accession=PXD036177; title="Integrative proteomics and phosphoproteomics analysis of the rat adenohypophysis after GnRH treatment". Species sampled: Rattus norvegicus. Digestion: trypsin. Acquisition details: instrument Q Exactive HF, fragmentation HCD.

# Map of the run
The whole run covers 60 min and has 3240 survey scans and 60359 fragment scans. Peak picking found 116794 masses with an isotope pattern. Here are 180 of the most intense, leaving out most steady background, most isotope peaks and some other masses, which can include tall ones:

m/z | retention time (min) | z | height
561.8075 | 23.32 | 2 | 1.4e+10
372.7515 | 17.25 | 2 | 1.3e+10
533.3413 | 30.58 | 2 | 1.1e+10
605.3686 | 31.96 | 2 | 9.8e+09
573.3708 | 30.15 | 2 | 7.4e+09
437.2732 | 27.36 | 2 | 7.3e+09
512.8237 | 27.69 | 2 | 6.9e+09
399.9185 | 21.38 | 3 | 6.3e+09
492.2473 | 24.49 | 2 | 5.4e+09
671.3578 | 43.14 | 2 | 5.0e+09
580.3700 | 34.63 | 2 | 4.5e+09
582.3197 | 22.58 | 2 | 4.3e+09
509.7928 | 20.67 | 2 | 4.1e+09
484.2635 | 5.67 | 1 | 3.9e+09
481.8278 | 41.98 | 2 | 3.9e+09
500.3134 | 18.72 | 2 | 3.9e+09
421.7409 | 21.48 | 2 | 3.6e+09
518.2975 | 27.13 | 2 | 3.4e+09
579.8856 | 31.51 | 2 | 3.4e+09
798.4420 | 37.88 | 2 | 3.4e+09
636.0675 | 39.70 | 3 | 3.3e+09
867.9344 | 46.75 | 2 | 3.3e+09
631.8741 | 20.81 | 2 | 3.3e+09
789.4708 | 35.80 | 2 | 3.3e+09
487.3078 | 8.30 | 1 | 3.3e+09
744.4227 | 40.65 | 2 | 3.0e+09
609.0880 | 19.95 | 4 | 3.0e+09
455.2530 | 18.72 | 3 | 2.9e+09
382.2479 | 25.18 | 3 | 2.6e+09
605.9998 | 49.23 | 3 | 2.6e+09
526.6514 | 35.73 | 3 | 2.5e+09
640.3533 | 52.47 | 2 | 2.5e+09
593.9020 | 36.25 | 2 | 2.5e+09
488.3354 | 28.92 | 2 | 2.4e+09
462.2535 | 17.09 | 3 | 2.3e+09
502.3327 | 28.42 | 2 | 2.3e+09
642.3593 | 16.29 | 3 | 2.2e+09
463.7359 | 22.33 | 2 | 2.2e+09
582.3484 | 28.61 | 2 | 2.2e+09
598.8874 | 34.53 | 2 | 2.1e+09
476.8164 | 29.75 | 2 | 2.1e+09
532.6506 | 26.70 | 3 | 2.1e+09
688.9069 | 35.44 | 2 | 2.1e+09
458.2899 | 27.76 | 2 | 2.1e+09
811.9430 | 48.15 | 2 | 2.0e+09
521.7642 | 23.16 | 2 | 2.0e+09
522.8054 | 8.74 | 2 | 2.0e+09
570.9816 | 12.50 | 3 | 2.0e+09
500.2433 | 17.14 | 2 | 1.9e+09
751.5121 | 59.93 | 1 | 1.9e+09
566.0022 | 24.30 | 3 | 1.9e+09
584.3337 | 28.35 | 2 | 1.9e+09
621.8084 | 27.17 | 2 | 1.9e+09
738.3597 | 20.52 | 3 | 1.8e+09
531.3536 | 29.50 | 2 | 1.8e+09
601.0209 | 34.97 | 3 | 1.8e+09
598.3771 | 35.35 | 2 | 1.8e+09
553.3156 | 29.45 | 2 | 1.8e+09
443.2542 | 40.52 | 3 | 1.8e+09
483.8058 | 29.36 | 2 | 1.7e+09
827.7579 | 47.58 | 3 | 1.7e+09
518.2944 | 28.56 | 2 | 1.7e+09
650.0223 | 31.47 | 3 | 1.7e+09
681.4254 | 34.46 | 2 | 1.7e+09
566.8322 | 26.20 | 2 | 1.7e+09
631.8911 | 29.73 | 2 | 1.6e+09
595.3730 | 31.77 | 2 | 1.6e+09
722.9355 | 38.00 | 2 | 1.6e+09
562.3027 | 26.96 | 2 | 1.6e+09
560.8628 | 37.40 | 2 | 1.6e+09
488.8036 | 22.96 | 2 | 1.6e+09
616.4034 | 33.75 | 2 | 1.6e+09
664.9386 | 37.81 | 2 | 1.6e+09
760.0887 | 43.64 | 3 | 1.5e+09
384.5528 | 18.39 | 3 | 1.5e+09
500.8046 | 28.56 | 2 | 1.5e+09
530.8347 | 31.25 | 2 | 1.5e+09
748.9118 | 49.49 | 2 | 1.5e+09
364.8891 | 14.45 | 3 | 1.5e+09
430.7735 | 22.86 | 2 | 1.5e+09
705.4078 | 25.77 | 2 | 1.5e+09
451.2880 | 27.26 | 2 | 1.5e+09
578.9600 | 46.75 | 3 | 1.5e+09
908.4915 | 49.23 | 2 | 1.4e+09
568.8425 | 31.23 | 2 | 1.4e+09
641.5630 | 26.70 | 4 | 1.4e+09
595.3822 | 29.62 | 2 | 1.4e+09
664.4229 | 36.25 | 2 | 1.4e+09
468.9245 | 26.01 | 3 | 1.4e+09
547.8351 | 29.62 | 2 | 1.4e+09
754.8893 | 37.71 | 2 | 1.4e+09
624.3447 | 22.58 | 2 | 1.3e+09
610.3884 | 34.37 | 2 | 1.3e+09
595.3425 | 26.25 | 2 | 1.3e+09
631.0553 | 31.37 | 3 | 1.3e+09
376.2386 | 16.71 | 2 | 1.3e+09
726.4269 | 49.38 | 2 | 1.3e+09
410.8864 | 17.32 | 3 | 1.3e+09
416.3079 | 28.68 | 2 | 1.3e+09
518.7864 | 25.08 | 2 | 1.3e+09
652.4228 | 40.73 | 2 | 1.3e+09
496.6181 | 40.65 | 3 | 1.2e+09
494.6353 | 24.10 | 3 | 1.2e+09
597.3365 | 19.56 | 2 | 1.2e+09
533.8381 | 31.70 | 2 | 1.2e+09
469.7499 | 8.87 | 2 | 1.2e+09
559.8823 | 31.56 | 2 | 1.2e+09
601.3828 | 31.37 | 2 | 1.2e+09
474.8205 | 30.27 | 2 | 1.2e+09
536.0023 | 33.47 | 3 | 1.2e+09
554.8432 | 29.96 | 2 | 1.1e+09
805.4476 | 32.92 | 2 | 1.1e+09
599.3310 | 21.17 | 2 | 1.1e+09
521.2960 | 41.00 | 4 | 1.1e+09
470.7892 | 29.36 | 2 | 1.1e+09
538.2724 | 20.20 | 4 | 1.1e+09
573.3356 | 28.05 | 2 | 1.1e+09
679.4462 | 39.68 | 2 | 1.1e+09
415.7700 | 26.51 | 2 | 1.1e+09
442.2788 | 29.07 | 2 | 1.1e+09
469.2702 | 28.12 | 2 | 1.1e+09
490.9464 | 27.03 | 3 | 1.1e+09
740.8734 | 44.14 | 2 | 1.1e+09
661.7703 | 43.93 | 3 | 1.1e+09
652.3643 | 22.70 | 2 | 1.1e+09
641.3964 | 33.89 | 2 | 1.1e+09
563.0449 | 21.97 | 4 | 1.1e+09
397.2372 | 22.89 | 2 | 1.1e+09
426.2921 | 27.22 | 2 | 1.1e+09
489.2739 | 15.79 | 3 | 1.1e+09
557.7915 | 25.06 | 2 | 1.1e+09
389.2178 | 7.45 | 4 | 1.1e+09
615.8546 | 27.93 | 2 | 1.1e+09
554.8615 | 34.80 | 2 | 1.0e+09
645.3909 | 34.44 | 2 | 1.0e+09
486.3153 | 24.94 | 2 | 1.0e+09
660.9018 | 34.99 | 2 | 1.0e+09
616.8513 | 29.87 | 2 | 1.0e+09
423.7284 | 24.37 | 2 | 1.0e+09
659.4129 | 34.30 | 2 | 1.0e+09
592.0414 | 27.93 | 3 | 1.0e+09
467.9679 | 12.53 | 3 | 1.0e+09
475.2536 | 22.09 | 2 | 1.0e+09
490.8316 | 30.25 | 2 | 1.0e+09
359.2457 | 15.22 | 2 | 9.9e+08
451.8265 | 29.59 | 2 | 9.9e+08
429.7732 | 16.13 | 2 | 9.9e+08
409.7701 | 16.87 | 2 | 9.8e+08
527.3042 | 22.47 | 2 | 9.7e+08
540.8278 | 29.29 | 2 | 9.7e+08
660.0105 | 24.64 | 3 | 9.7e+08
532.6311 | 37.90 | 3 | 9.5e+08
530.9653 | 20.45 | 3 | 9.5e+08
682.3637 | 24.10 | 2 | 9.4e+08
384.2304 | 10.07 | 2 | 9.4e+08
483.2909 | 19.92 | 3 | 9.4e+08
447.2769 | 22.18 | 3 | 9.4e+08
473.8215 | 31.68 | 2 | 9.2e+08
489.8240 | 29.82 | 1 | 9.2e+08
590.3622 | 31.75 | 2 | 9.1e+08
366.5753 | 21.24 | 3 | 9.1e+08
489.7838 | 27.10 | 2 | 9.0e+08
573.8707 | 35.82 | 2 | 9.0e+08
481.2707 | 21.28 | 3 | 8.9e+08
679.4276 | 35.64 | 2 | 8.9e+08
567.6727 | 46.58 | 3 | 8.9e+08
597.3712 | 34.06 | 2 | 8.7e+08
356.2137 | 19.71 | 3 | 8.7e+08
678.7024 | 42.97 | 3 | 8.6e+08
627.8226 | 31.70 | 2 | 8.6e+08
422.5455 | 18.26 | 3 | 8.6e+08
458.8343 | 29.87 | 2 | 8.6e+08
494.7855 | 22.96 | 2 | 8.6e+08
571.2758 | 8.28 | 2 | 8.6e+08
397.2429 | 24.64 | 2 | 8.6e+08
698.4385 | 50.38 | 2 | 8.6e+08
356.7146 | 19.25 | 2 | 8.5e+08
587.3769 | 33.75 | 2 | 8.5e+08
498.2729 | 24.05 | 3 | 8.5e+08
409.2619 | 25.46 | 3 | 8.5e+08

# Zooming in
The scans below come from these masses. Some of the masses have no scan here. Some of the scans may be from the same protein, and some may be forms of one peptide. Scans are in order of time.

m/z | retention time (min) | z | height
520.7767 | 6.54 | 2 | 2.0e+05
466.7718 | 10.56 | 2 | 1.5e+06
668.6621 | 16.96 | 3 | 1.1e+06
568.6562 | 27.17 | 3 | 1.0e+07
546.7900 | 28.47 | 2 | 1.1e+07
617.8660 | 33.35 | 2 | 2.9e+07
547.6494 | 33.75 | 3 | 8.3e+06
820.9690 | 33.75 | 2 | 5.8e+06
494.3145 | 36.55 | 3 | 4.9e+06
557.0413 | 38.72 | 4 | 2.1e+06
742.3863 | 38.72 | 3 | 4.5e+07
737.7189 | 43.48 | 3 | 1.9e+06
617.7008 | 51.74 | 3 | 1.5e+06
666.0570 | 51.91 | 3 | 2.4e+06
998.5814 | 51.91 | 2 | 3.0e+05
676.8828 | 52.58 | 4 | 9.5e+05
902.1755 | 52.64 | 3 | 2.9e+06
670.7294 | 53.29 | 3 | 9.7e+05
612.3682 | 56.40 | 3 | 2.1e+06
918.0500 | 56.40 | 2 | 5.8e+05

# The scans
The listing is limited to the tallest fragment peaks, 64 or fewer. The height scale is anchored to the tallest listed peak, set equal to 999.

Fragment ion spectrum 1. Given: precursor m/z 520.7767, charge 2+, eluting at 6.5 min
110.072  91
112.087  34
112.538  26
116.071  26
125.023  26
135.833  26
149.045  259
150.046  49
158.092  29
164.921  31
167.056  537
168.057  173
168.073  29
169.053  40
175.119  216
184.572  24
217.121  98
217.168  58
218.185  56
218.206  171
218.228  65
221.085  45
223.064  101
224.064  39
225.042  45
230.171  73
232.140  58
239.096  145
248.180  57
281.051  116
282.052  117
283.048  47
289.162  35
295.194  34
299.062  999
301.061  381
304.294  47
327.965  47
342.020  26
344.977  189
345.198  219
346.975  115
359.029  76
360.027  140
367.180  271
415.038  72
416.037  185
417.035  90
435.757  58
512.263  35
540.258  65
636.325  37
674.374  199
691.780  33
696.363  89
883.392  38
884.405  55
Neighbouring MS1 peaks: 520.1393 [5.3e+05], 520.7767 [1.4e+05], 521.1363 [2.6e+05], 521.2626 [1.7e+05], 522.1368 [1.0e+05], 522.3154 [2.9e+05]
Possible sequences:
1. (tmt)-DFLM(ox)GGR, very likely, 90%
Source protein: Sodium-coupled monocarboxylate transporter 1 (Slc5a8, D3Z9E5)
Explained peaks:
110.072  91 (n/a)
112.087  34 (immonium R-NH3)
112.538  26 (n/a)
116.071  26 (n/a)
125.023  26 (n/a)
135.833  26 (n/a)
149.045  259 (n/a)
150.046  49 (n/a)
158.092  29 (y1-NH3)
164.921  31 (n/a)
167.056  537 (n/a)
168.057  173 (n/a)
168.073  29 (n/a)
169.053  40 (n/a)
175.119  216 (y1)
184.572  24 (n/a)
217.121  98 (n/a)
217.168  58 (n/a)
218.185  56 (n/a)
218.206  171 (n/a)
218.228  65 (n/a)
221.085  45 (n/a)
223.064  101 (n/a)
224.064  39 (n/a)
225.042  45 (n/a)
230.171  73 (whole tag)
232.140  58 (y2)
239.096  145 (n/a)
248.180  57 (n/a)
281.051  116 (n/a)
282.052  117 (n/a)
283.048  47 (n/a)
289.162  35 (y3)
295.194  34 (n/a)
299.062  999 (n/a)
301.061  381 (n/a)
304.294  47 (n/a)
327.965  47 (n/a)
342.020  26 (n/a)
344.977  189 (n/a)
345.198  219 (b1)
346.975  115 (n/a)
359.029  76 (n/a)
360.027  140 (n/a)
367.180  271 (n/a)
415.038  72 (n/a)
416.037  185 (n/a)
417.035  90 (n/a)
435.757  58 (n/a)
512.263  35 (prec-NH3²⁺)
540.258  65 (n/a)
636.325  37 (n/a)
674.374  199 (n/a)
691.780  33 (n/a)
696.363  89 (n/a)
883.392  38 (n/a)
884.405  55 (n/a)

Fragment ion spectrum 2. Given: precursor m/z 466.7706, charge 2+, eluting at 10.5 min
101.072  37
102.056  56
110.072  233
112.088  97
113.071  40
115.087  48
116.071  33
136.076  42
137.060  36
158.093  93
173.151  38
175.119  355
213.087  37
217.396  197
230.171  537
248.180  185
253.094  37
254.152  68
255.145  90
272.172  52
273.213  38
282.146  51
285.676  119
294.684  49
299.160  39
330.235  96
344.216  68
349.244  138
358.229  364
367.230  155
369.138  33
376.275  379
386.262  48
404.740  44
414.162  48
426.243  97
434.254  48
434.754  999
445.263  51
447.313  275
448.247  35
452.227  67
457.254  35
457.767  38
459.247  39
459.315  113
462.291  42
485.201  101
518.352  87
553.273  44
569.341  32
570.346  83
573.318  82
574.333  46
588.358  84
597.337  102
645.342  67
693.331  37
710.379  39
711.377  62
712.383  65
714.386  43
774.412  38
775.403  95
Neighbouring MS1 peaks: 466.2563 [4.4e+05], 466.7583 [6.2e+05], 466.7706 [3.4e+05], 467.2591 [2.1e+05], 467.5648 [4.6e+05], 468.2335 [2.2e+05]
Possible sequences: none found

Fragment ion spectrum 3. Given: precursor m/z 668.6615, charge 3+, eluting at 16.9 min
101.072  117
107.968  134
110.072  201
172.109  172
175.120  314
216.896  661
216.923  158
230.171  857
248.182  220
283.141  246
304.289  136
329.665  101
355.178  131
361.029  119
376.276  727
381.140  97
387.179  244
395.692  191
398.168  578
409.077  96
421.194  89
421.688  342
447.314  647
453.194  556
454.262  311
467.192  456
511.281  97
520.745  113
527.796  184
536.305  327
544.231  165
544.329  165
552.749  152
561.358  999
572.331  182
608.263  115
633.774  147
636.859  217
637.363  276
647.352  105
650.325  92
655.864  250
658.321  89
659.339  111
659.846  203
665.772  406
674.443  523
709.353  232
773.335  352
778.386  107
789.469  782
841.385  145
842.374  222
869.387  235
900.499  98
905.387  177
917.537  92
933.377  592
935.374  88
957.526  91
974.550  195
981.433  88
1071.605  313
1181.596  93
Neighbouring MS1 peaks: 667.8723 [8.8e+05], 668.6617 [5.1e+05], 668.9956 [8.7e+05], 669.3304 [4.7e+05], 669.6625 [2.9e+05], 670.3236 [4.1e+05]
Possible sequences:
1. (tmt)-SHGM(ox)DC(cam)PGQDLNAK(tmt), near certain, 99%
Source protein: Biorientation of chromosomes in cell division 1-like 1 (Bod1l1, M0RC54)
Explained peaks:
101.072  117 (immonium Q)
107.968  134 (n/a)
110.072  201 (immonium H)
172.109  172 (n/a)
175.120  314 (n/a)
216.896  661 (n/a)
216.923  158 (n/a)
230.171  857 (whole tag)
248.182  220 (n/a)
283.141  246 (internal PGQ)
304.289  136 (n/a)
329.665  101 (b4²⁺)
355.178  131 (n/a)
361.029  119 (n/a)
376.276  727 (y1)
381.140  97 (n/a)
387.179  244 (b5²⁺)
395.692  191 (n/a)
398.168  578 (internal PGQD)
409.077  96 (n/a)
421.194  89 (n/a)
421.688  342 (n/a)
447.314  647 (y2)
453.194  556 (n/a)
454.262  311 (b2)
467.192  456 (b6²⁺)
511.281  97 (b3)
520.745  113 (n/a)
527.796  184 (y8-NH3²⁺)
536.305  327 (y8²⁺)
544.231  165 (b8²⁺)
544.329  165 (y3-NH3)
552.749  152 (n/a)
561.358  999 (y3)
572.331  182 (n/a)
608.263  115 (b9²⁺)
633.774  147 (n/a)
636.859  217 (n/a)
637.363  276 (n/a)
647.352  105 (n/a)
650.325  92 (n/a)
655.864  250 (n/a)
658.321  89 (b4)
659.339  111 (n/a)
659.846  203 (n/a)
665.772  406 (b10²⁺)
674.443  523 (y4)
709.353  232 (b5-CH4SO)
773.335  352 (n/a)
778.386  107 (n/a)
789.469  782 (y5)
841.385  145 (n/a)
842.374  222 (n/a)
869.387  235 (n/a)
900.499  98 (y6-NH3)
905.387  177 (a6)
917.537  92 (y6)
933.377  592 (b6)
935.374  88 (n/a)
957.526  91 (y7-NH3)
974.550  195 (y7)
981.433  88 (n/a)
1071.605  313 (y8)
1181.596  93 (n/a)

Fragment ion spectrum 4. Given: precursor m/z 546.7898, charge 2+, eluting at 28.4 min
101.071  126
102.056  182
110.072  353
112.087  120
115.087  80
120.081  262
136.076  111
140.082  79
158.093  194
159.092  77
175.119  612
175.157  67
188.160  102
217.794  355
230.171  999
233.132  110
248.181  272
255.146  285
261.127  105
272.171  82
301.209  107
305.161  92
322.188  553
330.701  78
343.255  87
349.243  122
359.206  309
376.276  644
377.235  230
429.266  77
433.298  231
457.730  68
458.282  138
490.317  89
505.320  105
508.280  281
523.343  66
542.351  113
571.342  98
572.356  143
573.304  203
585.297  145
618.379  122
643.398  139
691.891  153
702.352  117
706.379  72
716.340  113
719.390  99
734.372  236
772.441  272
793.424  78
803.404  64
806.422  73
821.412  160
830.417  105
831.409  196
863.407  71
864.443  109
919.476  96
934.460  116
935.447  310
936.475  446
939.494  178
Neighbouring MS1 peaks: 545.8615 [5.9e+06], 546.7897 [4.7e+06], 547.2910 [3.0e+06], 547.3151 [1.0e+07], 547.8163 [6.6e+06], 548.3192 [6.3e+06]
Possible sequences:
1. (tmt)-FMPESPR, near certain, 98%
Source protein: Synaptic vesicle glycoprotein 2B (Sv2b, Q63564) (or a close relative)
Explained peaks:
101.071  126 (n/a)
102.056  182 (immonium E)
110.072  353 (n/a)
112.087  120 (immonium R-NH3)
115.087  80 (n/a)
120.081  262 (immonium F)
136.076  111 (n/a)
140.082  79 (n/a)
158.093  194 (y1-NH3)
159.092  77 (n/a)
175.119  612 (y1)
175.157  67 (n/a)
188.160  102 (n/a)
217.794  355 (n/a)
230.171  999 (whole tag)
233.132  110 (n/a)
248.181  272 (n/a)
255.146  285 (y2-NH3)
261.127  105 (n/a)
272.171  82 (y2)
301.209  107 (n/a)
305.161  92 (n/a)
322.188  553 (n/a)
330.701  78 (n/a)
343.255  87 (n/a)
349.243  122 (a1)
359.206  309 (y3)
376.276  644 (n/a)
377.235  230 (b1)
429.266  77 (n/a)
433.298  231 (n/a)
457.730  68 (n/a)
458.282  138 (n/a)
490.317  89 (n/a)
505.320  105 (n/a)
508.280  281 (b2)
523.343  66 (n/a)
542.351  113 (n/a)
571.342  98 (n/a)
572.356  143 (n/a)
573.304  203 (n/a)
585.297  145 (y5)
618.379  122 (n/a)
643.398  139 (n/a)
691.891  153 (n/a)
702.352  117 (n/a)
706.379  72 (a4)
716.340  113 (y6)
719.390  99 (n/a)
734.372  236 (b4)
772.441  272 (n/a)
793.424  78 (n/a)
803.404  64 (b5-H2O)
806.422  73 (n/a)
821.412  160 (b5)
830.417  105 (n/a)
831.409  196 (n/a)
863.407  71 (n/a)
864.443  109 (n/a)
919.476  96 (n/a)
934.460  116 (n/a)
935.447  310 (n/a)
936.475  446 (n/a)
939.494  178 (n/a)
Probable second peptide in the scan: (tmt)-AQLTEFR [z=2] - 322.188 [y2] | 429.266 [b2] | 542.351 [b3] | 643.398 [b4] | 772.441 [b5] | 793.424 [y6]

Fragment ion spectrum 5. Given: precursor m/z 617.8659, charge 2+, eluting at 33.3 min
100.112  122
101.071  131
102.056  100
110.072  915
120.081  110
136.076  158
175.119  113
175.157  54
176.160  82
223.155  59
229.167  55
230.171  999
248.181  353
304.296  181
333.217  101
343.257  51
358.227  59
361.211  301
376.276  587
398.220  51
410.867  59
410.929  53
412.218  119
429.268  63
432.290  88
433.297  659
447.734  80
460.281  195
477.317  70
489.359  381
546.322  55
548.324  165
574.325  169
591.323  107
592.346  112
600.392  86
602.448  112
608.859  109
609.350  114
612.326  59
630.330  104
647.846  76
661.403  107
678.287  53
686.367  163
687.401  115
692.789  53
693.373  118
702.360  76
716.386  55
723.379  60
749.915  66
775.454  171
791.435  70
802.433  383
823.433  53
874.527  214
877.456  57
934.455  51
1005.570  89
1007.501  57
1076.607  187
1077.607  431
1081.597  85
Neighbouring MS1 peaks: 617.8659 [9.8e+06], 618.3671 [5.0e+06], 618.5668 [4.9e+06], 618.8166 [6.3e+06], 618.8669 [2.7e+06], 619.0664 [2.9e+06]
Possible sequences:
1. (tmt)-MVNIDGK(tmt), near certain, 99%
Source protein: RCG61209, isoform CRA_b (rCG_61209, A6KEH1)
Explained peaks:
100.112  122 (n/a)
101.071  131 (n/a)
102.056  100 (n/a)
110.072  915 (n/a)
120.081  110 (n/a)
136.076  158 (n/a)
175.119  113 (n/a)
175.157  54 (n/a)
176.160  82 (n/a)
223.155  59 (n/a)
229.167  55 (n/a)
230.171  999 (whole tag)
248.181  353 (n/a)
304.296  181 (n/a)
333.217  101 (a1)
343.257  51 (n/a)
358.227  59 (n/a)
361.211  301 (b1)
376.276  587 (y1)
398.220  51 (n/a)
410.867  59 (n/a)
410.929  53 (n/a)
412.218  119 (n/a)
429.268  63 (n/a)
432.290  88 (a2)
433.297  659 (y2)
447.734  80 (n/a)
460.281  195 (b2)
477.317  70 (n/a)
489.359  381 (n/a)
546.322  55 (a3)
548.324  165 (y3)
574.325  169 (b3)
591.323  107 (n/a)
592.346  112 (n/a)
600.392  86 (n/a)
602.448  112 (n/a)
608.859  109 (prec-H2O²⁺)
609.350  114 (prec-NH3²⁺)
612.326  59 (n/a)
630.330  104 (n/a)
647.846  76 (n/a)
661.403  107 (y4)
678.287  53 (n/a)
686.367  163 (n/a)
687.401  115 (b4)
692.789  53 (n/a)
693.373  118 (n/a)
702.360  76 (n/a)
716.386  55 (n/a)
723.379  60 (n/a)
749.915  66 (n/a)
775.454  171 (y5)
791.435  70 (n/a)
802.433  383 (b5)
823.433  53 (n/a)
874.527  214 (y6)
877.456  57 (n/a)
934.455  51 (n/a)
1005.570  89 (n/a)
1007.501  57 (n/a)
1076.607  187 (n/a)
1077.607  431 (n/a)
1081.597  85 (n/a)

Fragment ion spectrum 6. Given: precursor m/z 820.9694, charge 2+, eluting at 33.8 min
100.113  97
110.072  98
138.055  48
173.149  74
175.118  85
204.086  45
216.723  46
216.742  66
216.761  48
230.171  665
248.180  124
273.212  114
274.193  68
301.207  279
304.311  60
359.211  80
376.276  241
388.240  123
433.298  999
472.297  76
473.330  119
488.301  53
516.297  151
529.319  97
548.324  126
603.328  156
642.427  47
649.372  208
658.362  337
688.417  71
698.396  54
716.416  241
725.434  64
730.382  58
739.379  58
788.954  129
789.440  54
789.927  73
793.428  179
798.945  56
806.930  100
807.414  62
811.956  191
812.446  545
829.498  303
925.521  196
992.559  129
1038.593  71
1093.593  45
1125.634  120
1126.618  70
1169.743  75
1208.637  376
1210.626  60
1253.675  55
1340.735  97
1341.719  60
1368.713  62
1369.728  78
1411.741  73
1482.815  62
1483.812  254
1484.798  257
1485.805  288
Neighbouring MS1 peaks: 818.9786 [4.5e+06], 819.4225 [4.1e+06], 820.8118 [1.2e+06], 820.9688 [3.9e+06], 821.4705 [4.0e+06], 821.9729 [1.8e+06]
Possible sequences:
1. (tmt)-ASQSLLYTDGK(tmt), near certain, 99%
Source protein: Ig-like domain-containing protein (ENSRNOG00000063277, A0A8I6G8P8)
Explained peaks:
100.113  97 (n/a)
110.072  98 (n/a)
138.055  48 (n/a)
173.149  74 (n/a)
175.118  85 (n/a)
204.086  45 (n/a)
216.723  46 (n/a)
216.742  66 (n/a)
216.761  48 (n/a)
230.171  665 (whole tag)
248.180  124 (n/a)
273.212  114 (a1)
274.193  68 (n/a)
301.207  279 (b1)
304.311  60 (n/a)
359.211  80 (n/a)
376.276  241 (y1)
388.240  123 (b2)
433.298  999 (y2)
472.297  76 (n/a)
473.330  119 (n/a)
488.301  53 (a3)
516.297  151 (b3)
529.319  97 (n/a)
548.324  126 (y3)
603.328  156 (b4)
642.427  47 (n/a)
649.372  208 (y4)
658.362  337 (n/a)
688.417  71 (a5)
698.396  54 (b5-H2O)
716.416  241 (b5)
725.434  64 (n/a)
730.382  58 (n/a)
739.379  58 (n/a)
788.954  129 (n/a)
789.440  54 (n/a)
789.927  73 (n/a)
793.428  179 (n/a)
798.945  56 (n/a)
806.930  100 (n/a)
807.414  62 (n/a)
811.956  191 (prec-H2O²⁺)
812.446  545 (y5)
829.498  303 (b6)
925.521  196 (y6)
992.559  129 (b7)
1038.593  71 (y7)
1093.593  45 (b8)
1125.634  120 (y8)
1126.618  70 (n/a)
1169.743  75 (n/a)
1208.637  376 (b9)
1210.626  60 (n/a)
1253.675  55 (n/a)
1340.735  97 (y10)
1341.719  60 (n/a)
1368.713  62 (n/a)
1369.728  78 (n/a)
1411.741  73 (n/a)
1482.815  62 (n/a)
1483.812  254 (n/a)
1484.798  257 (n/a)
1485.805  288 (n/a)

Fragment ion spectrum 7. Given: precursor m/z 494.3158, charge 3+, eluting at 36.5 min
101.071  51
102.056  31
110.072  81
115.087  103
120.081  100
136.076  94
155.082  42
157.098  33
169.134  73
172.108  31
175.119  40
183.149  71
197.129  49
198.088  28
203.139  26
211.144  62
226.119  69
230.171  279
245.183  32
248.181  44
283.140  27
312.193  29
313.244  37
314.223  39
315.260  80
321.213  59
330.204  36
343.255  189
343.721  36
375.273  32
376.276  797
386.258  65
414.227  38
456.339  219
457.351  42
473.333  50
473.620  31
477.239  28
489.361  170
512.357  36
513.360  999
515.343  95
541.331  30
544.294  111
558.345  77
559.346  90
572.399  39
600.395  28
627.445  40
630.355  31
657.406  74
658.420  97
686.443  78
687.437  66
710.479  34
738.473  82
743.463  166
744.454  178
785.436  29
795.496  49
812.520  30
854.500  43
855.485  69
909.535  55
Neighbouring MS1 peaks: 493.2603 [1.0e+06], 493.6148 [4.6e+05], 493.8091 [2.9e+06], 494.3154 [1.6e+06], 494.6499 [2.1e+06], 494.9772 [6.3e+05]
Possible sequences:
1. (tmt)-ILGPQGNT(-h2o)IK(tmt), very likely, 90%
Source protein: KH domain-containing, RNA-binding, signal transduction-associated protein 1 (Khdrbs1, Q91V33)
Explained peaks:
101.071  51 (immonium Q)
102.056  31 (n/a)
110.072  81 (n/a)
115.087  103 (n/a)
120.081  100 (n/a)
136.076  94 (n/a)
155.082  42 (internal GP)
157.098  33 (n/a)
169.134  73 (internal T(-h2o)I-CO)
172.108  31 (n/a)
175.119  40 (n/a)
183.149  71 (n/a)
197.129  49 (internal T(-h2o)I)
198.088  28 (internal NT(-h2o))
203.139  26 (n/a)
211.144  62 (n/a)
226.119  69 (internal PQ)
230.171  279 (whole tag)
245.183  32 (y2²⁺)
248.181  44 (n/a)
283.140  27 (internal GPQ)
312.193  29 (n/a)
313.244  37 (n/a)
314.223  39 (n/a)
315.260  80 (a1)
321.213  59 (n/a)
330.204  36 (n/a)
343.255  189 (b1)
343.721  36 (y4²⁺)
375.273  32 (n/a)
376.276  797 (y1)
386.258  65 (n/a)
414.227  38 (n/a)
456.339  219 (b2)
457.351  42 (n/a)
473.333  50 (n/a)
473.620  31 (n/a)
477.239  28 (n/a)
489.361  170 (y2)
512.357  36 (n/a)
513.360  999 (b3)
515.343  95 (n/a)
541.331  30 (n/a)
544.294  111 (n/a)
558.345  77 (n/a)
559.346  90 (n/a)
572.399  39 (y3)
600.395  28 (n/a)
627.445  40 (n/a)
630.355  31 (n/a)
657.406  74 (n/a)
658.420  97 (n/a)
686.443  78 (y4)
687.437  66 (n/a)
710.479  34 (a5)
738.473  82 (b5)
743.463  166 (y5)
744.454  178 (n/a)
785.436  29 (n/a)
795.496  49 (b6)
812.520  30 (n/a)
854.500  43 (y6-NH3)
855.485  69 (n/a)
909.535  55 (b7)

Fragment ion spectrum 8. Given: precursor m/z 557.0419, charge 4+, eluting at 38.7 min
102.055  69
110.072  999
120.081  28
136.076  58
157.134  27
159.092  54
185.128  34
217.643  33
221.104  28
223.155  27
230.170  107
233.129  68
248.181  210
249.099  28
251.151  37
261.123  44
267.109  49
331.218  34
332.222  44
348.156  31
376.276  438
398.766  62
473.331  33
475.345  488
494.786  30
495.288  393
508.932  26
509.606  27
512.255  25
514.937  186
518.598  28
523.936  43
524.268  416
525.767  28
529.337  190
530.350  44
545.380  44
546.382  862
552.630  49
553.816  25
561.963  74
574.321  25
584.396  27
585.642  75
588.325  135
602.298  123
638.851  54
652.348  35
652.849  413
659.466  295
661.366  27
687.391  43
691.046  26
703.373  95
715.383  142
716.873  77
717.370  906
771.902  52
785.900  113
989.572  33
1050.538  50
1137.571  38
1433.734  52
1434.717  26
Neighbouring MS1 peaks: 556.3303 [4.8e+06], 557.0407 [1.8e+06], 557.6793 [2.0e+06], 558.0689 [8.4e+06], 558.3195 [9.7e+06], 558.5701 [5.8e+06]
Possible sequences:
1. (tmt)-EENLIPYSPDVQVHAER, very likely, 90%
Source protein: ER membrane protein complex subunit 1 (Emc1, A0A8I5ZYA8)
Explained peaks:
102.055  69 (immonium E)
110.072  999 (immonium H)
120.081  28 (n/a)
136.076  58 (immonium Y)
157.134  27 (n/a)
159.092  54 (n/a)
185.128  34 (n/a)
217.643  33 (n/a)
221.104  28 (n/a)
223.155  27 (n/a)
230.170  107 (whole tag)
233.129  68 (n/a)
248.181  210 (n/a)
249.099  28 (n/a)
251.151  37 (n/a)
261.123  44 (n/a)
267.109  49 (n/a)
331.218  34 (a1)
332.222  44 (n/a)
348.156  31 (n/a)
376.276  438 (n/a)
398.766  62 (n/a)
473.331  33 (n/a)
475.345  488 (n/a)
494.786  30 (n/a)
495.288  393 (n/a)
508.932  26 (n/a)
509.606  27 (n/a)
512.255  25 (y4)
514.937  186 (n/a)
518.598  28 (n/a)
523.936  43 (n/a)
524.268  416 (n/a)
525.767  28 (y9²⁺)
529.337  190 (n/a)
530.350  44 (n/a)
545.380  44 (n/a)
546.382  862 (n/a)
552.630  49 (n/a)
553.816  25 (n/a)
561.963  74 (n/a)
574.321  25 (n/a)
584.396  27 (n/a)
585.642  75 (n/a)
588.325  135 (n/a)
602.298  123 (b3)
638.851  54 (n/a)
652.348  35 (n/a)
652.849  413 (n/a)
659.466  295 (n/a)
661.366  27 (n/a)
687.391  43 (a4)
691.046  26 (n/a)
703.373  95 (n/a)
715.383  142 (b4)
716.873  77 (n/a)
717.370  906 (n/a)
771.902  52 (n/a)
785.900  113 (n/a)
989.572  33 (n/a)
1050.538  50 (y9)
1137.571  38 (y10)
1433.734  52 (n/a)
1434.717  26 (n/a)

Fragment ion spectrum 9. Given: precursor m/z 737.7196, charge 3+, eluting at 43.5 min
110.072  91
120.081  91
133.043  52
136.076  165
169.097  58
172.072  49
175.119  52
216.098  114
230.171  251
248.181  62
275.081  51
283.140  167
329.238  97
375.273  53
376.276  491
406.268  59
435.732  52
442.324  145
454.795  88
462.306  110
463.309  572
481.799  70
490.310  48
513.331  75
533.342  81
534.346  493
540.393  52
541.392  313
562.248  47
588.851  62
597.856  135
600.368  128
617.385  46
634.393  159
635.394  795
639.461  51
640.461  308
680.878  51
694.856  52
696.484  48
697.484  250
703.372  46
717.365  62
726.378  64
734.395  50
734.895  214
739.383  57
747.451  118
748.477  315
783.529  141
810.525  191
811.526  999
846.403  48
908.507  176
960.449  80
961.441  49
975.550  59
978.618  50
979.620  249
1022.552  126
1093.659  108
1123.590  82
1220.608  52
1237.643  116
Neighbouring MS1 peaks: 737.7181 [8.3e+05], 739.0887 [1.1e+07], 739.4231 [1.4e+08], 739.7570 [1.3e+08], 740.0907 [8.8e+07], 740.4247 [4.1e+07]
Possible sequences:
1. K(tmt)DDEENYLDLFSHK(tmt), very likely, 85%
2. other, long shot, 15%
Source protein: KH domain-containing, RNA-binding, signal transduction-associated protein 1 (Khdrbs1, Q91V33)
Explained peaks:
110.072  91 (immonium H)
120.081  91 (immonium F)
133.043  52 (n/a)
136.076  165 (immonium Y)
169.097  58 (n/a)
172.072  49 (n/a)
175.119  52 (n/a)
216.098  114 (n/a)
230.171  251 (whole tag)
248.181  62 (n/a)
275.081  51 (n/a)
283.140  167 (n/a)
329.238  97 (n/a)
375.273  53 (n/a)
376.276  491 (y1)
406.268  59 (n/a)
435.732  52 (n/a)
442.324  145 (n/a)
454.795  88 (n/a)
462.306  110 (n/a)
463.309  572 (n/a)
481.799  70 (n/a)
490.310  48 (n/a)
513.331  75 (y2)
533.342  81 (n/a)
534.346  493 (n/a)
540.393  52 (n/a)
541.392  313 (n/a)
562.248  47 (n/a)
588.851  62 (n/a)
597.856  135 (n/a)
600.368  128 (y3)
617.385  46 (n/a)
634.393  159 (n/a)
635.394  795 (n/a)
639.461  51 (n/a)
640.461  308 (n/a)
680.878  51 (n/a)
694.856  52 (n/a)
696.484  48 (n/a)
697.484  250 (n/a)
703.372  46 (n/a)
717.365  62 (b4)
726.378  64 (n/a)
734.395  50 (n/a)
734.895  214 (n/a)
739.383  57 (y10-NH3²⁺)
747.451  118 (n/a)
748.477  315 (n/a)
783.529  141 (n/a)
810.525  191 (n/a)
811.526  999 (n/a)
846.403  48 (b5)
908.507  176 (n/a)
960.449  80 (b6)
961.441  49 (n/a)
975.550  59 (y6)
978.618  50 (n/a)
979.620  249 (n/a)
1022.552  126 (n/a)
1093.659  108 (n/a)
1123.590  82 (n/a)
1220.608  52 (n/a)
1237.643  116 (n/a)

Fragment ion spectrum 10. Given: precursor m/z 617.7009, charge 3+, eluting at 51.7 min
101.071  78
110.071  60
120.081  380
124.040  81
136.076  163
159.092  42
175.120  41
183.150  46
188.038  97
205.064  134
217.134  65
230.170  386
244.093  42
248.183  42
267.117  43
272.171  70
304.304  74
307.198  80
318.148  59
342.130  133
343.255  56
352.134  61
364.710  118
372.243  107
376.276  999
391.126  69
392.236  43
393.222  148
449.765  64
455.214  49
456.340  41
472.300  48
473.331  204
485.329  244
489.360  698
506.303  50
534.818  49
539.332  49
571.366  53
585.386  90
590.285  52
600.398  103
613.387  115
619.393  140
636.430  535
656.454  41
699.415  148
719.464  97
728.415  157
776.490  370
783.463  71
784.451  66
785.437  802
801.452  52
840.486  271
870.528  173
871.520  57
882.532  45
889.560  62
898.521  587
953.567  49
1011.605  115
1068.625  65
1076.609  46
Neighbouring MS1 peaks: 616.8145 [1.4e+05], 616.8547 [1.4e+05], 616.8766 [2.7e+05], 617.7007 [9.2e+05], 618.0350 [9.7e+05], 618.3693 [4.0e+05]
Possible sequences:
1. (tmt)-AAIQDGLLGM(ox)FLK(tmt), near certain, 99%
Source protein: ER membrane protein complex subunit 1 (Emc1, A0A8I5ZYA8)
Explained peaks:
101.071  78 (immonium Q)
110.071  60 (n/a)
120.081  380 (immonium F)
124.040  81 (n/a)
136.076  163 (n/a)
159.092  42 (n/a)
175.120  41 (n/a)
183.150  46 (n/a)
188.038  97 (n/a)
205.064  134 (internal GM(ox))
217.134  65 (n/a)
230.170  386 (whole tag)
244.093  42 (internal QD)
248.183  42 (n/a)
267.117  43 (n/a)
272.171  70 (n/a)
304.304  74 (n/a)
307.198  80 (n/a)
318.148  59 (internal LGM(ox))
342.130  133 (n/a)
343.255  56 (n/a)
352.134  61 (internal GM(ox)F)
364.710  118 (n/a)
372.243  107 (b2)
376.276  999 (y1)
391.126  69 (n/a)
392.236  43 (y4²⁺)
393.222  148 (n/a)
449.765  64 (n/a)
455.214  49 (n/a)
456.340  41 (n/a)
472.300  48 (n/a)
473.331  204 (n/a)
485.329  244 (b3)
489.360  698 (y2)
506.303  50 (n/a)
534.818  49 (n/a)
539.332  49 (n/a)
571.366  53 (n/a)
585.386  90 (n/a)
590.285  52 (n/a)
600.398  103 (n/a)
613.387  115 (b4)
619.393  140 (n/a)
636.430  535 (y3)
656.454  41 (n/a)
699.415  148 (n/a)
719.464  97 (y4-CH4SO)
728.415  157 (b5)
776.490  370 (y5-CH4SO)
783.463  71 (y4)
784.451  66 (n/a)
785.437  802 (b6)
801.452  52 (n/a)
840.486  271 (y5)
870.528  173 (a7)
871.520  57 (n/a)
882.532  45 (n/a)
889.560  62 (n/a)
898.521  587 (b7)
953.567  49 (y6)
1011.605  115 (b8)
1068.625  65 (b9)
1076.609  46 (n/a)

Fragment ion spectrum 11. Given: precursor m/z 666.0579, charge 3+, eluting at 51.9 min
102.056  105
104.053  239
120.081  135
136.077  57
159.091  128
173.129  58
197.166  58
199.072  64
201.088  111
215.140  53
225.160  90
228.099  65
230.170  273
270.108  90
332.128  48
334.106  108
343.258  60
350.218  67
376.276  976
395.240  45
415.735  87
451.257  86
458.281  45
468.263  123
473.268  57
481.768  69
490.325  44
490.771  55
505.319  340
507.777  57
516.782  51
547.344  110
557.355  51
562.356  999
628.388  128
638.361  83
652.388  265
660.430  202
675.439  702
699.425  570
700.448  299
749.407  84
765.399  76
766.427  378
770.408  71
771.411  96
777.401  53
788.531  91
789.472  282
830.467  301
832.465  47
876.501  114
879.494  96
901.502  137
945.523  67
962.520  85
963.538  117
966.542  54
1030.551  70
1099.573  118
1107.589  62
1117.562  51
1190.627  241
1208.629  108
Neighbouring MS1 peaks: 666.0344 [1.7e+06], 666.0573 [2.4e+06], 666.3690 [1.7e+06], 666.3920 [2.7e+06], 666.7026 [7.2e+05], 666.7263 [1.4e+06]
Possible sequences:
1. (tmt)-LFGIESSSGTILWK(tmt), near certain, 99%
Source protein: ER membrane protein complex subunit 1 (Emc1, A0A8I5ZYA8)
Explained peaks:
102.056  105 (immonium E)
104.053  239 (n/a)
120.081  135 (immonium F)
136.077  57 (n/a)
159.091  128 (immonium W)
173.129  58 (n/a)
197.166  58 (n/a)
199.072  64 (n/a)
201.088  111 (n/a)
215.140  53 (internal TI)
225.160  90 (n/a)
228.099  65 (n/a)
230.170  273 (whole tag)
270.108  90 (n/a)
332.128  48 (n/a)
334.106  108 (n/a)
343.258  60 (b1)
350.218  67 (n/a)
376.276  976 (y1)
395.240  45 (n/a)
415.735  87 (n/a)
451.257  86 (n/a)
458.281  45 (n/a)
468.263  123 (n/a)
473.268  57 (n/a)
481.768  69 (n/a)
490.325  44 (b2)
490.771  55 (n/a)
505.319  340 (n/a)
507.777  57 (n/a)
516.782  51 (n/a)
547.344  110 (b3)
557.355  51 (n/a)
562.356  999 (y2)
628.388  128 (n/a)
638.361  83 (n/a)
652.388  265 (n/a)
660.430  202 (b4)
675.439  702 (y3)
699.425  570 (n/a)
700.448  299 (n/a)
749.407  84 (n/a)
765.399  76 (n/a)
766.427  378 (n/a)
770.408  71 (n/a)
771.411  96 (n/a)
777.401  53 (n/a)
788.531  91 (y4)
789.472  282 (b5)
830.467  301 (n/a)
832.465  47 (n/a)
876.501  114 (b6)
879.494  96 (n/a)
901.502  137 (n/a)
945.523  67 (b7-H2O)
962.520  85 (n/a)
963.538  117 (b7)
966.542  54 (n/a)
1030.551  70 (n/a)
1099.573  118 (n/a)
1107.589  62 (b9)
1117.562  51 (n/a)
1190.627  241 (b10-H2O)
1208.629  108 (b10)

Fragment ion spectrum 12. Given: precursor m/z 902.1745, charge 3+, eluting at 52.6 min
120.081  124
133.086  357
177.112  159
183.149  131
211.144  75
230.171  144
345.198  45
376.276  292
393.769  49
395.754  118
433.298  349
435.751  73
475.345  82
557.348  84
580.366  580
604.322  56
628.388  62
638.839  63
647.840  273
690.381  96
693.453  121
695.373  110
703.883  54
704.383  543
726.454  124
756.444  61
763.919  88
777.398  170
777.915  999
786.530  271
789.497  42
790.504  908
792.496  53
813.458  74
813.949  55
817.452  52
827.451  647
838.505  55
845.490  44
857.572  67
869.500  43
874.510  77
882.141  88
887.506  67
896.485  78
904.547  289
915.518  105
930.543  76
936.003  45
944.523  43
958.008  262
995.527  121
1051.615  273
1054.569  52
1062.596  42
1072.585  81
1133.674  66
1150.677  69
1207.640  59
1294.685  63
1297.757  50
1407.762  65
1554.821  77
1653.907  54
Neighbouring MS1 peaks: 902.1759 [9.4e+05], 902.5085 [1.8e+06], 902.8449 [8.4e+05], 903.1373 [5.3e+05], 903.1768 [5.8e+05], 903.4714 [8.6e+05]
Possible sequences:
1. (tmt)-DK(tmt)ETGMSSLFVFNPIFGK(tmt), near certain, 99%
Source protein: ER membrane protein complex subunit 1 (Emc1, A0A8I5ZYA8)
Explained peaks:
120.081  124 (immonium F)
133.086  357 (n/a)
177.112  159 (n/a)
183.149  131 (internal PI-CO)
211.144  75 (internal PI)
230.171  144 (whole tag)
345.198  45 (b1)
376.276  292 (y1)
393.769  49 (n/a)
395.754  118 (y5²⁺)
433.298  349 (y2)
435.751  73 (n/a)
475.345  82 (n/a)
557.348  84 (n/a)
580.366  580 (y3)
604.322  56 (b7²⁺)
628.388  62 (n/a)
638.839  63 (b8-H2O²⁺)
647.840  273 (b8²⁺)
690.381  96 (n/a)
693.453  121 (y4)
695.373  110 (b9-H2O²⁺)
703.883  54 (n/a)
704.383  543 (b9²⁺)
726.454  124 (n/a)
756.444  61 (n/a)
763.919  88 (n/a)
777.398  170 (n/a)
777.915  999 (b10²⁺)
786.530  271 (n/a)
789.497  42 (n/a)
790.504  908 (y5)
792.496  53 (n/a)
813.458  74 (n/a)
813.949  55 (n/a)
817.452  52 (n/a)
827.451  647 (b11²⁺)
838.505  55 (n/a)
845.490  44 (n/a)
857.572  67 (n/a)
869.500  43 (n/a)
874.510  77 (n/a)
882.141  88 (n/a)
887.506  67 (n/a)
896.485  78 (n/a)
904.547  289 (y6)
915.518  105 (b4-NH3)
930.543  76 (n/a)
936.003  45 (n/a)
944.523  43 (n/a)
958.008  262 (b13²⁺)
995.527  121 (n/a)
1051.615  273 (y7)
1054.569  52 (b15-NH3²⁺)
1062.596  42 (n/a)
1072.585  81 (n/a)
1133.674  66 (n/a)
1150.677  69 (y8)
1207.640  59 (b7)
1294.685  63 (b8)
1297.757  50 (y9)
1407.762  65 (b9)
1554.821  77 (b10)
1653.907  54 (b11)

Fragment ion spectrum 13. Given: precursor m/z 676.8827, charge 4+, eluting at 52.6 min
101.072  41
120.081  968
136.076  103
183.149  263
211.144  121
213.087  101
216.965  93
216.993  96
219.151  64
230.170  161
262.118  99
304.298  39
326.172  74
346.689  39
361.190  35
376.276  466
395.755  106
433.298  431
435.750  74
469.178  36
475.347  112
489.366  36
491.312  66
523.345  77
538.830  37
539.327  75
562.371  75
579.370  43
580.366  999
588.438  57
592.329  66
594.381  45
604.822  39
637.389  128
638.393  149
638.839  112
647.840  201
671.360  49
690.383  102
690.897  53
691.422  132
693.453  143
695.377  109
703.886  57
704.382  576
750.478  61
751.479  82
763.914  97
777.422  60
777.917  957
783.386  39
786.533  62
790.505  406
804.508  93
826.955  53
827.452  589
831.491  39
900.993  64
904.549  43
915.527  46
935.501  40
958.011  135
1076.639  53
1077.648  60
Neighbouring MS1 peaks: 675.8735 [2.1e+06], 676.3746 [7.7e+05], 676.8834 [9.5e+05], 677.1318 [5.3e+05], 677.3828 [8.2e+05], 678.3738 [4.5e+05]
The same neutral mass as scan 12, in a different charge state and at about the same time. Recurring here: that scan's b13²⁺, y1, y2, y3, y4, y5, y5²⁺ and y6.
Possible sequences:
1. (tmt)-DK(tmt)ETGMSSLFVFNPIFGK(tmt), near certain, 99%
Source protein: ER membrane protein complex subunit 1 (Emc1, A0A8I5ZYA8)
Explained peaks:
101.072  41 (n/a)
120.081  968 (immonium F)
136.076  103 (n/a)
183.149  263 (internal PI-CO)
211.144  121 (internal PI)
213.087  101 (n/a)
216.965  93 (n/a)
216.993  96 (n/a)
219.151  64 (n/a)
230.170  161 (whole tag)
262.118  99 (internal FN)
304.298  39 (n/a)
326.172  74 (n/a)
346.689  39 (n/a)
361.190  35 (internal VFN)
376.276  466 (y1)
395.755  106 (y5²⁺)
433.298  431 (y2)
435.750  74 (n/a)
469.178  36 (n/a)
475.347  112 (n/a)
489.366  36 (n/a)
491.312  66 (n/a)
523.345  77 (n/a)
538.830  37 (n/a)
539.327  75 (n/a)
562.371  75 (n/a)
579.370  43 (n/a)
580.366  999 (y3)
588.438  57 (n/a)
592.329  66 (n/a)
594.381  45 (n/a)
604.822  39 (n/a)
637.389  128 (n/a)
638.393  149 (n/a)
638.839  112 (b8-H2O²⁺)
647.840  201 (b8²⁺)
671.360  49 (n/a)
690.383  102 (n/a)
690.897  53 (n/a)
691.422  132 (n/a)
693.453  143 (y4)
695.377  109 (b9-H2O²⁺)
703.886  57 (n/a)
704.382  576 (b9²⁺)
750.478  61 (n/a)
751.479  82 (n/a)
763.914  97 (n/a)
777.422  60 (n/a)
777.917  957 (b10²⁺)
783.386  39 (n/a)
786.533  62 (n/a)
790.505  406 (y5)
804.508  93 (n/a)
826.955  53 (n/a)
827.452  589 (b11²⁺)
831.491  39 (n/a)
900.993  64 (b12²⁺)
904.549  43 (y6)
915.527  46 (b4-NH3)
935.501  40 (n/a)
958.011  135 (b13²⁺)
1076.639  53 (n/a)
1077.648  60 (n/a)

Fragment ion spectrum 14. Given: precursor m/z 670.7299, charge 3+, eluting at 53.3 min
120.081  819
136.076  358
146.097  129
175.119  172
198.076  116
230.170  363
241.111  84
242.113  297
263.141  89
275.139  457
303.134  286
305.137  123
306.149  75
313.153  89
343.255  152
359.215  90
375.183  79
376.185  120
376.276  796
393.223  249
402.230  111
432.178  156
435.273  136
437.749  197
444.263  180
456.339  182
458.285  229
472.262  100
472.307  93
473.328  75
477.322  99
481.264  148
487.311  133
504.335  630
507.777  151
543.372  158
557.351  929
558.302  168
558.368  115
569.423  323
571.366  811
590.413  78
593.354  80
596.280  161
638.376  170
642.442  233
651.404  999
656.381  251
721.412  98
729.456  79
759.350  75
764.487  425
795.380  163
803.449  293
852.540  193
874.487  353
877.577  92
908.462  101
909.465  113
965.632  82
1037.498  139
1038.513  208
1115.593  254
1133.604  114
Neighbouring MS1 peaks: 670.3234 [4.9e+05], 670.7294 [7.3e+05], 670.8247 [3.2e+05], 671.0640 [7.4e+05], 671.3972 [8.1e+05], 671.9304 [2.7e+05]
Possible sequences:
1. (tmt)-LDPTFASATLLFQK(tmt), near certain, 99%
Source protein: Xanthine dehydrogenase/oxidase (Xdh, P22985)
Explained peaks:
120.081  819 (immonium F)
136.076  358 (n/a)
146.097  129 (n/a)
175.119  172 (n/a)
198.076  116 (n/a)
230.170  363 (whole tag)
241.111  84 (n/a)
242.113  297 (n/a)
263.141  89 (n/a)
275.139  457 (n/a)
303.134  286 (n/a)
305.137  123 (n/a)
306.149  75 (n/a)
313.153  89 (n/a)
343.255  152 (b1)
359.215  90 (n/a)
375.183  79 (n/a)
376.185  120 (n/a)
376.276  796 (y1)
393.223  249 (n/a)
402.230  111 (n/a)
432.178  156 (n/a)
435.273  136 (n/a)
437.749  197 (n/a)
444.263  180 (n/a)
456.339  182 (n/a)
458.285  229 (b2)
472.262  100 (n/a)
472.307  93 (n/a)
473.328  75 (n/a)
477.322  99 (n/a)
481.264  148 (n/a)
487.311  133 (y2-NH3)
504.335  630 (y2)
507.777  151 (n/a)
543.372  158 (n/a)
557.351  929 (n/a)
558.302  168 (n/a)
558.368  115 (n/a)
569.423  323 (n/a)
571.366  811 (n/a)
590.413  78 (n/a)
593.354  80 (n/a)
596.280  161 (n/a)
638.376  170 (b4-H2O)
642.442  233 (n/a)
651.404  999 (y3)
656.381  251 (b4)
721.412  98 (n/a)
729.456  79 (n/a)
759.350  75 (n/a)
764.487  425 (y4)
795.380  163 (n/a)
803.449  293 (b5)
852.540  193 (n/a)
874.487  353 (b6)
877.577  92 (y5)
908.462  101 (n/a)
909.465  113 (n/a)
965.632  82 (n/a)
1037.498  139 (n/a)
1038.513  208 (n/a)
1115.593  254 (b9-H2O)
1133.604  114 (b9)

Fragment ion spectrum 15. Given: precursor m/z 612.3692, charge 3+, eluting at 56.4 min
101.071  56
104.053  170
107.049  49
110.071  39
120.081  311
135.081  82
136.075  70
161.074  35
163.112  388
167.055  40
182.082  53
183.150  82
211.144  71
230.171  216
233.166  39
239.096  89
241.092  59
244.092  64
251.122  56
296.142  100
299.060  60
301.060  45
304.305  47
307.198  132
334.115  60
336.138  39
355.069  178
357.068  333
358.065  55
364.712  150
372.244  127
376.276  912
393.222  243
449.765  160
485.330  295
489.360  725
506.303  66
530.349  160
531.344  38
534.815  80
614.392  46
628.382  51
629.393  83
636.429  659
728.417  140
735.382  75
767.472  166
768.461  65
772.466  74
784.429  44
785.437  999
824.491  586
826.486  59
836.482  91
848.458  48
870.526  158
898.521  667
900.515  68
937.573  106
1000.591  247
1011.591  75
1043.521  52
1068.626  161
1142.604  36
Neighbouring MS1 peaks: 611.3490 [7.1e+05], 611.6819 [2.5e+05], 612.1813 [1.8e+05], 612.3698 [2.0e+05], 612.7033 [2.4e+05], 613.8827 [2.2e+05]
Against scan 10, the neutral mass is about 16.00 Da lighter. Shared peaks include that scan's b3, b5, b6, b7, b9, y1, y2 and y3. Moved by the same mass: scan 10's y4 to 767.472, y5 to 824.491, y6 to 937.573.
Possible sequences:
1. (tmt)-AAIQDGLLGMFLK(tmt), near certain, 99%
Source protein: ER membrane protein complex subunit 1 (Emc1, A0A8I5ZYA8)
Explained peaks:
101.071  56 (immonium Q)
104.053  170 (immonium M)
107.049  49 (n/a)
110.071  39 (n/a)
120.081  311 (immonium F)
135.081  82 (n/a)
136.075  70 (n/a)
161.074  35 (n/a)
163.112  388 (n/a)
167.055  40 (n/a)
182.082  53 (n/a)
183.150  82 (n/a)
211.144  71 (n/a)
230.171  216 (whole tag)
233.166  39 (n/a)
239.096  89 (n/a)
241.092  59 (n/a)
244.092  64 (internal QD)
251.122  56 (n/a)
296.142  100 (n/a)
299.060  60 (n/a)
301.060  45 (n/a)
304.305  47 (n/a)
307.198  132 (n/a)
334.115  60 (n/a)
336.138  39 (internal GMF)
355.069  178 (n/a)
357.068  333 (n/a)
358.065  55 (n/a)
364.712  150 (n/a)
372.244  127 (b2)
376.276  912 (y1)
393.222  243 (n/a)
449.765  160 (n/a)
485.330  295 (b3)
489.360  725 (y2)
506.303  66 (n/a)
530.349  160 (n/a)
531.344  38 (n/a)
534.815  80 (n/a)
614.392  46 (n/a)
628.382  51 (n/a)
629.393  83 (n/a)
636.429  659 (y3)
728.417  140 (b5)
735.382  75 (n/a)
767.472  166 (y4)
768.461  65 (n/a)
772.466  74 (n/a)
784.429  44 (n/a)
785.437  999 (b6)
824.491  586 (y5)
826.486  59 (n/a)
836.482  91 (n/a)
848.458  48 (n/a)
870.526  158 (a7)
898.521  667 (b7)
900.515  68 (n/a)
937.573  106 (y6)
1000.591  247 (n/a)
1011.591  75 (n/a)
1043.521  52 (n/a)
1068.626  161 (b9)
1142.604  36 (n/a)

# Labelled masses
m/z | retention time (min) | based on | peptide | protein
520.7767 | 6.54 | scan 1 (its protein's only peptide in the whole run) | (tmt)-DFLM(ox)GGR | Slc5a8 (rests on one peptide)
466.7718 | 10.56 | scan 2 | unlabelled | -
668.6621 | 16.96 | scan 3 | (tmt)-SHGM(ox)DC(cam)PGQDLNAK(tmt) | Bod1l1
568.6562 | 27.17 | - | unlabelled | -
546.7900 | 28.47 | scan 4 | (tmt)-FMPESPR | Sv2b (or a close relative)
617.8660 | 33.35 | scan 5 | (tmt)-MVNIDGK(tmt) | RCG61209, isoform CRA_b (A6KEH1)
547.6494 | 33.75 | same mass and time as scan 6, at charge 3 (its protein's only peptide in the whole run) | (tmt)-ASQSLLYTDGK(tmt) | Ig-like domain-containing protein (A0A8I6G8P8) (rests on one peptide)
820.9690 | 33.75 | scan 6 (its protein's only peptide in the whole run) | (tmt)-ASQSLLYTDGK(tmt) | Ig-like domain-containing protein (A0A8I6G8P8) (rests on one peptide)
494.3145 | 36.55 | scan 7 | (tmt)-ILGPQGNT(-h2o)IK(tmt) | Khdrbs1
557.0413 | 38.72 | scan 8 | (tmt)-EENLIPYSPDVQVHAER | Emc1
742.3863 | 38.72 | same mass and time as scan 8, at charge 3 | (tmt)-EENLIPYSPDVQVHAER | Emc1
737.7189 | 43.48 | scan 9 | K(tmt)DDEENYLDLFSHK(tmt) | Khdrbs1
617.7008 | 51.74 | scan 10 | (tmt)-AAIQDGLLGM(ox)FLK(tmt) | Emc1
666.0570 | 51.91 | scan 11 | (tmt)-LFGIESSSGTILWK(tmt) | Emc1
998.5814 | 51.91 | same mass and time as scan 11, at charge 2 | (tmt)-LFGIESSSGTILWK(tmt) | Emc1
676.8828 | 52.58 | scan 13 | (tmt)-DK(tmt)ETGMSSLFVFNPIFGK(tmt) | Emc1
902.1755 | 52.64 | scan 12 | (tmt)-DK(tmt)ETGMSSLFVFNPIFGK(tmt) | Emc1
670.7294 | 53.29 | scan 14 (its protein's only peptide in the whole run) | (tmt)-LDPTFASATLLFQK(tmt) | Xdh (rests on one peptide)
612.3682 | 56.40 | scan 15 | (tmt)-AAIQDGLLGMFLK(tmt) | Emc1
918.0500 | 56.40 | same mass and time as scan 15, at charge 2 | (tmt)-AAIQDGLLGMFLK(tmt) | Emc1

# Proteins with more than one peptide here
- Scans 7 and 9: 2 peptides of KH domain-containing, RNA-binding, signal transduction-associated protein 1 (Khdrbs1, Q91V33). These scans cover residues 139-152 and 176-185 of its 443 residues.
- Scans 8, 10, 11, 12, 13 and 15: 4 peptides of ER membrane protein complex subunit 1 (Emc1, A0A8I5ZYA8). These scans cover residues 477-489, 548-561, 596-613 and 895-911 of its 996 residues.